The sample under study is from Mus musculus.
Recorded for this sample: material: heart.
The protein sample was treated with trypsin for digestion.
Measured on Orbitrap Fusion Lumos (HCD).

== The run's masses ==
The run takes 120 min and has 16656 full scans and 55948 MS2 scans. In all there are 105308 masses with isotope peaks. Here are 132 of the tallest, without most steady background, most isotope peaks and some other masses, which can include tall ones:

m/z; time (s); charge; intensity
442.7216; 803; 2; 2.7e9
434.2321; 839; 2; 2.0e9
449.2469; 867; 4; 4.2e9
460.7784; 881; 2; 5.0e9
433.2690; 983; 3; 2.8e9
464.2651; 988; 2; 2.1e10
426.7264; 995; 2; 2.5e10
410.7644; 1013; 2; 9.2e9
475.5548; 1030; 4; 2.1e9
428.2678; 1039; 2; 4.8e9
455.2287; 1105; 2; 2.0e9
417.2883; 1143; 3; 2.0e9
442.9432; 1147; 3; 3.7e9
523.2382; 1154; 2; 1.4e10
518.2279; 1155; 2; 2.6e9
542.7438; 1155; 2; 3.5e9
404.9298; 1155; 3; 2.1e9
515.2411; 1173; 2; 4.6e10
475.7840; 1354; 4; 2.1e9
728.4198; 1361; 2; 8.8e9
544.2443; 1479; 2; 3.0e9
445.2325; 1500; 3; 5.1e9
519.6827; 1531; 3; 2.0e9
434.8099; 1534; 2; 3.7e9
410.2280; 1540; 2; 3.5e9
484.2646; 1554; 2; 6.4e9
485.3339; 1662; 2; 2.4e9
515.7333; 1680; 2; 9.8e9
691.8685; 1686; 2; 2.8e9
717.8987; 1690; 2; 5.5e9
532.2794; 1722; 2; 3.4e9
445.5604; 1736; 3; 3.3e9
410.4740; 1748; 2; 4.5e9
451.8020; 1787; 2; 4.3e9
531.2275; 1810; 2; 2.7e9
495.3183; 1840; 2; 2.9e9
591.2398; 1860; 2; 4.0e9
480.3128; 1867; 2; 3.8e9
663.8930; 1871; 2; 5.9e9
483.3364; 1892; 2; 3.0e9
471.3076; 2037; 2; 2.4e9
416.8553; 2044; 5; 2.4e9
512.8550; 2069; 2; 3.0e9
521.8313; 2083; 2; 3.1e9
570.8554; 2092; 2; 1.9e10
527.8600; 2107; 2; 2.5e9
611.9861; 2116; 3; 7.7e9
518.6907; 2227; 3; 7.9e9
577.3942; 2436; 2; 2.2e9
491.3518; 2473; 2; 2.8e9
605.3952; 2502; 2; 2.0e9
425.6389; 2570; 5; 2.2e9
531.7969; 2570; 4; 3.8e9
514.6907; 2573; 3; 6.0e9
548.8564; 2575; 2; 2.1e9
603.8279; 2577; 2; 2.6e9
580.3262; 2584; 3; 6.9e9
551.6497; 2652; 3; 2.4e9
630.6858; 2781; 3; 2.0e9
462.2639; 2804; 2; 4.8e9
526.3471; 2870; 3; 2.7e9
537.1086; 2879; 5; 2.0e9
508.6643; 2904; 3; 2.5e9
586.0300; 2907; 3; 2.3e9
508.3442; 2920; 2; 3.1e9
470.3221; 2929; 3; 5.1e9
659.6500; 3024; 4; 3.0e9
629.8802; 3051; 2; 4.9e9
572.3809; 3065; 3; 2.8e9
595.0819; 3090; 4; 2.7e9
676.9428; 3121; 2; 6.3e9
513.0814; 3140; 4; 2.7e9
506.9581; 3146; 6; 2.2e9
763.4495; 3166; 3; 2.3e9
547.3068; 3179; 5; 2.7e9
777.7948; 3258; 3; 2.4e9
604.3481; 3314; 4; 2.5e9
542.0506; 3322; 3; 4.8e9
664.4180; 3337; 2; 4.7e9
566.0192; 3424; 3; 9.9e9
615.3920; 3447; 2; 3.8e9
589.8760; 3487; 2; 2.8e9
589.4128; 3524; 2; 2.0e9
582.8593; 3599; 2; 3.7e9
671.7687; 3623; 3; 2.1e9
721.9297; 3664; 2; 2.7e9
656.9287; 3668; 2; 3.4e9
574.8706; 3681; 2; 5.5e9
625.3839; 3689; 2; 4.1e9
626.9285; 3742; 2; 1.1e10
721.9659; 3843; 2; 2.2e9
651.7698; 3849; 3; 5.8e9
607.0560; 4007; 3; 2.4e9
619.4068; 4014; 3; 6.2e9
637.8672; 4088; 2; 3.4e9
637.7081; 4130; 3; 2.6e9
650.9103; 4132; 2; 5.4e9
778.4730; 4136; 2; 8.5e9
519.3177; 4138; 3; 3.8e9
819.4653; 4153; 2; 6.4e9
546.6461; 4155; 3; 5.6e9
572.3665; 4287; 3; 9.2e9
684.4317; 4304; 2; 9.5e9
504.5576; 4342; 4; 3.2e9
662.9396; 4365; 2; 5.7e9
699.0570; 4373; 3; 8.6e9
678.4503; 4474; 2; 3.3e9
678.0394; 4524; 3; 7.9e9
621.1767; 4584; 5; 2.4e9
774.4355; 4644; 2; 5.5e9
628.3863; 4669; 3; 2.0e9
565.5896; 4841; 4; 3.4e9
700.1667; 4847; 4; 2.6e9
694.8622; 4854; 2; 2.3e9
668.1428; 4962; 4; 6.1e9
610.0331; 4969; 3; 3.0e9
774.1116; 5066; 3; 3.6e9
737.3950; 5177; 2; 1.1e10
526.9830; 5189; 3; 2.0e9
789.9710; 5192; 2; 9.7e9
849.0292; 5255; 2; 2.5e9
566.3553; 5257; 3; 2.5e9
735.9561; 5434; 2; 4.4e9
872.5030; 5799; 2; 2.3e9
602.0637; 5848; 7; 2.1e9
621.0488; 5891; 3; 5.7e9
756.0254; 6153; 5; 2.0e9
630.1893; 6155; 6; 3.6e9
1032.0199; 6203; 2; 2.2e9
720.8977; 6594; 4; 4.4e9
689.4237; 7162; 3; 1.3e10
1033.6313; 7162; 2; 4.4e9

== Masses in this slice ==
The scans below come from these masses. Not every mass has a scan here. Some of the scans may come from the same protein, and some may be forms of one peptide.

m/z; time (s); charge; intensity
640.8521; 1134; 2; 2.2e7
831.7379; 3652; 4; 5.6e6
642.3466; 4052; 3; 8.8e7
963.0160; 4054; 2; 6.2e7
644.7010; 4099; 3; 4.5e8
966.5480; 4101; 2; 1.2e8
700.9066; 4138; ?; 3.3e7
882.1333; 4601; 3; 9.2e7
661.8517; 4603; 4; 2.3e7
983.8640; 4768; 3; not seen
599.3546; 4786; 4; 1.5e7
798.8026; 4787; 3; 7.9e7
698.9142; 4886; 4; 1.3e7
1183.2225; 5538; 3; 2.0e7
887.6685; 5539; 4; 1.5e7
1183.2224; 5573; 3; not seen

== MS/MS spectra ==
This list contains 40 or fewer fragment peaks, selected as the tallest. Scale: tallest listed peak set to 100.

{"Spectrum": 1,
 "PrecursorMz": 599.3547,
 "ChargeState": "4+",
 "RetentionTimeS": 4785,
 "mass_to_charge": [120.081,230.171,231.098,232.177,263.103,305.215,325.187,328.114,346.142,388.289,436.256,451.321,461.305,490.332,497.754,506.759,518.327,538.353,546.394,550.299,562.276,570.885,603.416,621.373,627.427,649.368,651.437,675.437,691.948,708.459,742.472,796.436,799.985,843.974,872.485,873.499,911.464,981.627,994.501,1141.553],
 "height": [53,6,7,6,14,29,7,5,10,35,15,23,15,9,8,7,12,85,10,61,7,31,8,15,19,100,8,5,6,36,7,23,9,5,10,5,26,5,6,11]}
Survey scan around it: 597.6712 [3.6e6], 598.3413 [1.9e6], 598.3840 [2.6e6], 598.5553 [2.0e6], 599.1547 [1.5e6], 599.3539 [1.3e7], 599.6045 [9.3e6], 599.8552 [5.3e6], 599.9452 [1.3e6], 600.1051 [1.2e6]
Annotated peaks: 451.321 y1 +K[+304.2071] | 538.353 y2 +S | 651.437 y3 +L | 708.459 y4 +G | 570.885 y5²⁺ +K[+304.2071] | 627.427 y6²⁺ +L | 691.948 y7²⁺ +E | 742.472 y8²⁺ +T | 799.985 y9²⁺ +D | 436.256 b1 +[+304.2071]-M | 550.299 b2 +N | 649.368 b3 +V | 796.436 b4 +F | 911.464 b5 +D | 1141.553 b7 +TE | 843.974 b9²⁺ +LK[+304.2071] | 872.485 b10²⁺ +G | 994.501 b6-H2O | 621.373 a3 | 231.098 int. TE | 263.103 int. FD | 490.332 int. K[+304.2071]G | 546.394 int. LK[+304.2071] | 603.416 int. LK[+304.2071]G | 675.437 int. ELK[+304.2071] | 120.081 F immonium | 305.215 tag ion
Candidate peptides:
1. [+304.2071]-MNVFDTELK[+304.2071]GLSK[+304.2071], 0.99

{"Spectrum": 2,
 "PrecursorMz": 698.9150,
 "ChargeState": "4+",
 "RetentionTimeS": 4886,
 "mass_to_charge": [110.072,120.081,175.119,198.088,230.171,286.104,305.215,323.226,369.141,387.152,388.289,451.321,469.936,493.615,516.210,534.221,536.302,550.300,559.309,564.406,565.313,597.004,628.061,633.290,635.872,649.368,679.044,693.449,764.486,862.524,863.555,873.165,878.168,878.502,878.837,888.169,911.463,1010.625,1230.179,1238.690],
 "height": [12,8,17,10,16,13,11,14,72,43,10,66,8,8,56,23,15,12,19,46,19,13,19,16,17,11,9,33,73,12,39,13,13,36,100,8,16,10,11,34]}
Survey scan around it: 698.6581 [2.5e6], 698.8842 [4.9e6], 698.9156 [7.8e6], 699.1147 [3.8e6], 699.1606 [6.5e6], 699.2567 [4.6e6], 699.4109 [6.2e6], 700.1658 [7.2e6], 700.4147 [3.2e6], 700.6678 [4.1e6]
Relative to scan 1, this peptide measures about 398.24 Da heavier. The peaks in common include that scan's b2, b3 and b5.
Annotated peaks: 175.119 y1 +R | 628.061 y11³⁺ | 550.300 b2 +[+304.2071]-MN | 649.368 b3 +V | 911.463 b5 +FD | 120.081 F immonium | 305.215 tag ion
Candidate peptides:
1. [+304.2071]-MNVFDTELK[+304.2071]GLSK[+304.2071]IER, 0.90

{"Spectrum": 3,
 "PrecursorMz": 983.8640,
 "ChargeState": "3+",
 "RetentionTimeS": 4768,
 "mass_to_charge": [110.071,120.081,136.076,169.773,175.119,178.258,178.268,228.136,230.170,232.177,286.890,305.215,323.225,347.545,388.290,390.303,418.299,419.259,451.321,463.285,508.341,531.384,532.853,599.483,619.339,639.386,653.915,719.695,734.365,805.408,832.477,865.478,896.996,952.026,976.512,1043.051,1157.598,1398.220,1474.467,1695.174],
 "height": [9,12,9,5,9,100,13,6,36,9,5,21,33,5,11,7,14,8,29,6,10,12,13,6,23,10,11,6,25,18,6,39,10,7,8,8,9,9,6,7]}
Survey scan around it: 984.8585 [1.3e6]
Annotated peaks: 451.321 y1 +K[+304.2071] | 508.341 y2 +G | 639.386 y3 +M | 865.478 y5 +PE | 1157.598 y7 +YE | 952.026 y11²⁺ | 419.259 b1 +[+304.2071]-N | 619.339 b3 +AE | 734.365 b4 +N[+0.9840] | 805.408 b5 +A | 832.477 b10²⁺ | 896.996 b11²⁺ +E | 1043.051 b13²⁺ +YE | 976.512 y6-H2O | 136.076 Y immonium | 305.215 tag ion
Candidate peptides:
1. [+304.2071]-NAEN[+0.9840]AIEALK[+304.2071]EYEPEMGK[+304.2071], 0.99

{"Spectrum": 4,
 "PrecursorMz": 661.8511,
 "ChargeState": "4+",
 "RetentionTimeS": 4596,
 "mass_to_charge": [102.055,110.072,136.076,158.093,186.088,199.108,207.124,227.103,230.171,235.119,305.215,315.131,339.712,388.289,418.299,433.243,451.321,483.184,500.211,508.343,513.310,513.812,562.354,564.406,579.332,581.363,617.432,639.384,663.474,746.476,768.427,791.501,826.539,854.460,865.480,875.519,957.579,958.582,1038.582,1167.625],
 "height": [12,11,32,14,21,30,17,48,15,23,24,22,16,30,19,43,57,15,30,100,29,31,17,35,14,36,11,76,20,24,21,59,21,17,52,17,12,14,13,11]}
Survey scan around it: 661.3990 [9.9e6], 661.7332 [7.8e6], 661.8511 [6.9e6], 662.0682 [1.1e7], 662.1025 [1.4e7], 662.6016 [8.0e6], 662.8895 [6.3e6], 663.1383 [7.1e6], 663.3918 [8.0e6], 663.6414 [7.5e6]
Compared with scan 3, this peptide measures about 305.19 Da lighter. Shared peaks include that scan's y1, y2, y3 and y5. Moved by the same mass: scan 3's b5 to 500.211.
Annotated peaks: 451.321 y1 +K[+304.2071] | 508.343 y2 +G | 639.384 y3 +M | 768.427 y4 +E | 865.480 y5 +P | 433.243 y5²⁺ | 186.088 b2 +NA | 315.131 b3 +E | 500.211 b5 +NA | 483.184 b5-NH3 | 158.093 a2 | 199.108 int. EP-CO | 227.103 int. EP | 562.354 int. K[+304.2071]E | 617.432 int. ALK[+304.2071] | 746.476 int. EALK[+304.2071] | 854.460 int. K[+304.2071]EYE | 102.055 E immonium | 136.076 Y immonium | 305.215 tag ion
Candidate peptides:
1. NAENAIEALK[+304.2071]EYEPEMGK[+304.2071], 0.90

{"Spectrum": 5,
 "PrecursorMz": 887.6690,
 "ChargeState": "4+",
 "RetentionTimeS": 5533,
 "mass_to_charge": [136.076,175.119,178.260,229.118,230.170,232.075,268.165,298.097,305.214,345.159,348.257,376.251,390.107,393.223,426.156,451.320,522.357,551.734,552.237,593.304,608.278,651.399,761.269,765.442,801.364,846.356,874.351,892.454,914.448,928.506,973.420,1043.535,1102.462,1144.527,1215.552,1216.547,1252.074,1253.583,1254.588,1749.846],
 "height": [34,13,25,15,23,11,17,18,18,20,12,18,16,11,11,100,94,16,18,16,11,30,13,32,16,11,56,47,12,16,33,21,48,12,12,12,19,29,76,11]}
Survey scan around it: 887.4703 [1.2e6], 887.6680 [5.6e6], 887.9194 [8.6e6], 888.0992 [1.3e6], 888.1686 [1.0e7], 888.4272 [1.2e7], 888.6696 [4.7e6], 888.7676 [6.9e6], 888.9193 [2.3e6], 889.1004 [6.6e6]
Annotated peaks: 451.320 y1 +K[+304.2071] | 522.357 y2 +A | 651.399 y3 +E | 765.442 y4 +N | 928.506 y5 +Y | 1043.535 y6 +D | 298.097 b2 +C[+57.0215]H | 426.156 b3 +Q | 761.269 b6 +YDG | 874.351 b7 +L | 973.420 b8 +V | 1102.462 b9 +E | 551.734 b9²⁺ | 1215.552 b10 +L | 608.278 b10²⁺ | 846.356 a7 | 229.118 int. VE | 232.075 int. C[+57.0215]A | 345.159 int. IC[+57.0215]A | 390.107 int. C[+57.0215]ND | 136.076 Y immonium | 305.214 tag ion | 552.237 b9²⁺+i | 1216.547 b10+i
Candidate peptides:
1. C[+57.0215]HQYDGLVELATIC[+57.0215]ALC[+57.0215]NDSALDYNEAK[+304.2071], 0.90

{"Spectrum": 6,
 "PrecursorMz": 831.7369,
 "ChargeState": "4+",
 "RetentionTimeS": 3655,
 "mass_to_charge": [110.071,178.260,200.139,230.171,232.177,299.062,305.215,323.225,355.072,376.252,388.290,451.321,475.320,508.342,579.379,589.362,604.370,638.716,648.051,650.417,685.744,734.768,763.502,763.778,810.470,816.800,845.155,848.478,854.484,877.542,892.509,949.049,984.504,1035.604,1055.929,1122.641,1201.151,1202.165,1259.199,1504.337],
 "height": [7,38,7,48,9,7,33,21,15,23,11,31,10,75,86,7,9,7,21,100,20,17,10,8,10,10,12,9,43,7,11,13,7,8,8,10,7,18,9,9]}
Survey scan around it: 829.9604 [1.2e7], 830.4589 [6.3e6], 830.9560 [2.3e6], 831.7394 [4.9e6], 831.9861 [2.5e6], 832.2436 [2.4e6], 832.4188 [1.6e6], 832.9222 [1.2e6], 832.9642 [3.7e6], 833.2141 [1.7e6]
Annotated peaks: 451.321 y1 +K[+304.2071] | 508.342 y2 +G | 579.379 y3 +A | 650.417 y4 +A | 763.502 y5 +I | 877.542 y6 +N | 1035.604 y8 +GT | 1122.641 y9 +S | 376.252 b1 +[+304.2071]-A | 475.320 b2 +V | 589.362 b3 +N | 604.370 b8³⁺ | 648.051 b9³⁺ +M | 685.744 b10³⁺ +L | 734.768 b11³⁺ +F | 763.778 b12³⁺ +S | 854.484 b15³⁺ +GTN | 305.215 tag ion
Candidate peptides:
1. [+304.2071]-AVNQDK[+304.2071]K[+304.2071]NMLFSGTNIAAGK[+304.2071], 0.99

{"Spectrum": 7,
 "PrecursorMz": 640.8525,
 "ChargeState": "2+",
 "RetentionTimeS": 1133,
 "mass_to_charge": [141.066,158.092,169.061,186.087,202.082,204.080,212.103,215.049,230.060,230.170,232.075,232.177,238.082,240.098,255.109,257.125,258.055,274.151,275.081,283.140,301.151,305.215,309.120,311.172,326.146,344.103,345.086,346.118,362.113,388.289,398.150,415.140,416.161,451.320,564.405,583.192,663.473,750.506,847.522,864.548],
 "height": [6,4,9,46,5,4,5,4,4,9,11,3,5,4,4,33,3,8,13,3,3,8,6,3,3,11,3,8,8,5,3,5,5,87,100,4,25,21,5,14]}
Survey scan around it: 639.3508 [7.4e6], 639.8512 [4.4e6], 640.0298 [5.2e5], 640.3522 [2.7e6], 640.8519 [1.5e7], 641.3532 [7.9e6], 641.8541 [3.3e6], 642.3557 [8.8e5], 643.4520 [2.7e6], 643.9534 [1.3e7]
Annotated peaks: 451.320 y1 +K[+304.2071] | 564.405 y2 +I | 663.473 y3 +V | 750.506 y4 +S | 864.548 y5 +N | 186.087 b2 +AN | 257.125 b3 +A | 847.522 y5-NH3 | 169.061 b2-NH3 | 240.098 b3-NH3 | 158.092 a2 | 202.082 int. NS | 204.080 int. AC[+57.0215]-CO | 232.075 int. AC[+57.0215] | 275.081 int. C[+57.0215]N | 283.140 int. NSV-H2O | 301.151 int. NSV | 344.103 int. C[+57.0215]NS-H2O | 346.118 int. NAC[+57.0215] | 362.113 int. C[+57.0215]NS | 305.215 tag ion
Candidate peptides:
1. ANAC[+57.0215]NSVIK[+304.2071], 0.99

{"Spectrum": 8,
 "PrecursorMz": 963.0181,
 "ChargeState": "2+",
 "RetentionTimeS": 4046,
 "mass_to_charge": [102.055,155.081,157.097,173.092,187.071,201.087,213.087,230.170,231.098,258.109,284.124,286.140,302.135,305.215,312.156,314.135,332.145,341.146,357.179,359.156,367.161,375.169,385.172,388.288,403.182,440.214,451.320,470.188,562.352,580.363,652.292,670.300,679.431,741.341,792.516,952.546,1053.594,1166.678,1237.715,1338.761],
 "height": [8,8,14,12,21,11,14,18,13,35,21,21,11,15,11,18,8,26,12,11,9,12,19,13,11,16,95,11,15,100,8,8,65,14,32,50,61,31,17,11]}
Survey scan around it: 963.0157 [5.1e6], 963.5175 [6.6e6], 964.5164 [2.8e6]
Annotated peaks: 451.320 y1 +K[+304.2071] | 580.363 y2 +E | 679.431 y3 +V | 792.516 y4 +L | 952.546 y5 +C[+57.0215] | 1053.594 y6 +T | 1166.678 y7 +L | 1237.715 y8 +A | 1338.761 y9 +T | 157.097 b2 +VG | 286.140 b3 +E | 357.179 b4 +A | 562.352 y2-H2O | 440.214 b5-H2O | 670.300 b7-H2O | 741.341 b8-H2O | 155.081 int. AT-H2O | 173.092 int. AT | 187.071 int. GE | 201.087 int. EA | 213.087 int. TE-H2O | 231.098 int. TE | 258.109 int. GEA | 284.124 int. EAT-H2O | 302.135 int. EAT | 314.135 int. TET-H2O | 332.145 int. TET | 359.156 int. GEAT | 375.169 int. LTC[+57.0215] | 403.182 int. ATET | 102.055 E immonium | 305.215 tag ion
Candidate peptides:
1. VGEATETALTC[+57.0215]LVEK[+304.2071], 0.99

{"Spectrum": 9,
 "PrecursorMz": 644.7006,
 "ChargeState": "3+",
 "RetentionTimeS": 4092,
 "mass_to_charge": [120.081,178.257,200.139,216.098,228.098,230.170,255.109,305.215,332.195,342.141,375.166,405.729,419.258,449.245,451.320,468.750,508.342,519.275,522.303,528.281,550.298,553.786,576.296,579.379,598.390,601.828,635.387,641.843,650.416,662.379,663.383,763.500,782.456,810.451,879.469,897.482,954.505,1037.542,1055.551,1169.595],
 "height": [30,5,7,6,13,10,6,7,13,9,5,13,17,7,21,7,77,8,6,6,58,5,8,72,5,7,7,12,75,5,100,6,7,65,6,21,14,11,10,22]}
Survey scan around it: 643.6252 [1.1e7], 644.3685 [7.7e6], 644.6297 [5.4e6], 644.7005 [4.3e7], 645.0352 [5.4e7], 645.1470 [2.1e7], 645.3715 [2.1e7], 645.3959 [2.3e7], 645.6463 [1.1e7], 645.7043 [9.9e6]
Relative to scan 6, this peptide measures about 1391.84 Da lighter. The peaks in common include that scan's y1, y2, y3, y4 and y5.
Annotated peaks: 451.320 y1 +K[+304.2071] | 508.342 y2 +G | 579.379 y3 +A | 650.416 y4 +A | 763.500 y5 +I | 419.258 b1 +[+304.2071]-N | 550.298 b2 +M | 663.383 b3 +L | 810.451 b4 +F | 897.482 b5 +S | 954.505 b6 +G | 1055.551 b7 +T | 1169.595 b8 +N | 879.469 b5-H2O | 1037.542 b7-H2O | 522.303 a2 | 635.387 a3 | 782.456 a4 | 216.098 int. TN | 120.081 F immonium | 305.215 tag ion
Candidate peptides:
1. [+304.2071]-NMLFSGTNIAAGK[+304.2071], 0.99

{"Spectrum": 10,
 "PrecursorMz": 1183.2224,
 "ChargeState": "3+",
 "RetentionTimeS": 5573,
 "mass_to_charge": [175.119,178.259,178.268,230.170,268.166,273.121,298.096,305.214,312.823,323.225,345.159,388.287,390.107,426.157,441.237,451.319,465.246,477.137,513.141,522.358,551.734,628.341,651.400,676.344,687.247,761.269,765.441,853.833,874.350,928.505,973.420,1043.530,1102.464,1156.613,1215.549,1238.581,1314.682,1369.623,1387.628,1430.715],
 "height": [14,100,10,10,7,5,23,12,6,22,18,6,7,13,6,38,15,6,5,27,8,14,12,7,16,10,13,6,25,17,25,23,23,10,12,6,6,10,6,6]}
The same neutral mass as scan 5, at another charge. The peaks in common include scan 5's b9²⁺, b10, y1, y2, y3, y4, y5 and y6.
Annotated peaks: 451.319 y1 +K[+304.2071] | 522.358 y2 +A | 651.400 y3 +E | 765.441 y4 +N | 928.505 y5 +Y | 1043.530 y6 +D | 1156.613 y7 +L | 1314.682 y9 +SA | 298.096 b2 +C[+57.0215]H | 426.157 b3 +Q | 761.269 b6 +YDG | 874.350 b7 +L | 973.420 b8 +V | 1102.464 b9 +E | 551.734 b9²⁺ | 1215.549 b10 +L | 1387.628 b12 +AT | 1369.623 b12-H2O | 345.159 int. IC[+57.0215]A | 390.107 int. C[+57.0215]ND | 477.137 int. C[+57.0215]NDS | 305.214 tag ion
Candidate peptides:
1. C[+57.0215]HQYDGLVELATIC[+57.0215]ALC[+57.0215]NDSALDYNEAK[+304.2071], 0.99

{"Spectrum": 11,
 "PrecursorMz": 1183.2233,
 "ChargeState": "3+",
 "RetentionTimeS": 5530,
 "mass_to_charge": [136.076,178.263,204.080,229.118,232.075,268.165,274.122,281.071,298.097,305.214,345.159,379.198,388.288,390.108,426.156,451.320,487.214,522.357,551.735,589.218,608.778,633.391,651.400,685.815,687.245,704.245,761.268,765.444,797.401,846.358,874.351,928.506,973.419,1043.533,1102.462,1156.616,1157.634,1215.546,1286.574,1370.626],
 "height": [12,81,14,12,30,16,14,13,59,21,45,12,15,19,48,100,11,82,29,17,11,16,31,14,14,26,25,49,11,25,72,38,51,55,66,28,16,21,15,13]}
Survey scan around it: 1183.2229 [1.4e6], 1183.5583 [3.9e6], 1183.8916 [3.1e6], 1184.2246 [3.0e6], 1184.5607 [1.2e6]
The same neutral mass as scan 5, at another charge and at about the same time. The peaks in common include scan 5's b9²⁺, b10, y1, y2, y3, y4, y5 and y6.
Annotated peaks: 451.320 y1 +K[+304.2071] | 522.357 y2 +A | 651.400 y3 +E | 765.444 y4 +N | 928.506 y5 +Y | 1043.533 y6 +D | 1156.616 y7 +L | 298.097 b2 +C[+57.0215]H | 426.156 b3 +Q | 589.218 b4 +Y | 704.245 b5 +D | 761.268 b6 +G | 874.351 b7 +L | 973.419 b8 +V | 487.214 b8²⁺ | 1102.462 b9 +E | 551.735 b9²⁺ | 1215.546 b10 +L | 1286.574 b11 +A | 633.391 y3-H2O | 846.358 a7 | 204.080 int. C[+57.0215]A-CO | 229.118 int. VE | 232.075 int. C[+57.0215]A | 274.122 int. IC[+57.0215] | 345.159 int. IC[+57.0215]A | 390.108 int. C[+57.0215]ND | 136.076 Y immonium | 305.214 tag ion
Candidate peptides:
1. C[+57.0215]HQYDGLVELATIC[+57.0215]ALC[+57.0215]NDSALDYNEAK[+304.2071], 0.99

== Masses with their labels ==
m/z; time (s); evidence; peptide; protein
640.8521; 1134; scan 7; ANAC[+57.0215]NSVIK[+304.2071]; Atp2a2
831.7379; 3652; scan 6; [+304.2071]-AVNQDK[+304.2071]K[+304.2071]NMLFSGTNIAAGK[+304.2071]; Atp2a2 (or a close relative)
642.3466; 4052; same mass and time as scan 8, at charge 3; VGEATETALTC[+57.0215]LVEK[+304.2071]; Atp2a2 (or a close relative)
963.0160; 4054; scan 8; VGEATETALTC[+57.0215]LVEK[+304.2071]; Atp2a2 (or a close relative)
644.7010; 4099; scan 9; [+304.2071]-NMLFSGTNIAAGK[+304.2071]; Atp2a2 (or a close relative)
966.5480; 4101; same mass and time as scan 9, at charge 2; [+304.2071]-NMLFSGTNIAAGK[+304.2071]; Atp2a2 (or a close relative)
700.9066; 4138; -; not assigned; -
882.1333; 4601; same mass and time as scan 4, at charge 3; NAENAIEALK[+304.2071]EYEPEMGK[+304.2071]; Atp2a2 (or a close relative)
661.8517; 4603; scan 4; NAENAIEALK[+304.2071]EYEPEMGK[+304.2071]; Atp2a2 (or a close relative)
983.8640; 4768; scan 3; [+304.2071]-NAEN[+0.9840]AIEALK[+304.2071]EYEPEMGK[+304.2071]; Atp2a2 (or a close relative)
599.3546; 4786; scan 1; [+304.2071]-MNVFDTELK[+304.2071]GLSK[+304.2071]; Atp2a2
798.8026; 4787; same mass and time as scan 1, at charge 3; [+304.2071]-MNVFDTELK[+304.2071]GLSK[+304.2071]; Atp2a2
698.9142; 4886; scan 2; [+304.2071]-MNVFDTELK[+304.2071]GLSK[+304.2071]IER; Atp2a2
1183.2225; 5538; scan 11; C[+57.0215]HQYDGLVELATIC[+57.0215]ALC[+57.0215]NDSALDYNEAK[+304.2071]; Atp2a2
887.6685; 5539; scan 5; C[+57.0215]HQYDGLVELATIC[+57.0215]ALC[+57.0215]NDSALDYNEAK[+304.2071]; Atp2a2
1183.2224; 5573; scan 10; C[+57.0215]HQYDGLVELATIC[+57.0215]ALC[+57.0215]NDSALDYNEAK[+304.2071]; Atp2a2

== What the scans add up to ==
- Scans 1, 2, 3, 4, 5, 6, 7, 8, 9, 10 and 11: 8 peptides of Sarcoplasmic/endoplasmic reticulum calcium ATPase 2 (Atp2a2, O55143). These scans cover residues 111-128, 199-218, 404-431 and 437-476 of its 1044 residues. 4 of the peptides could also come from a close relative.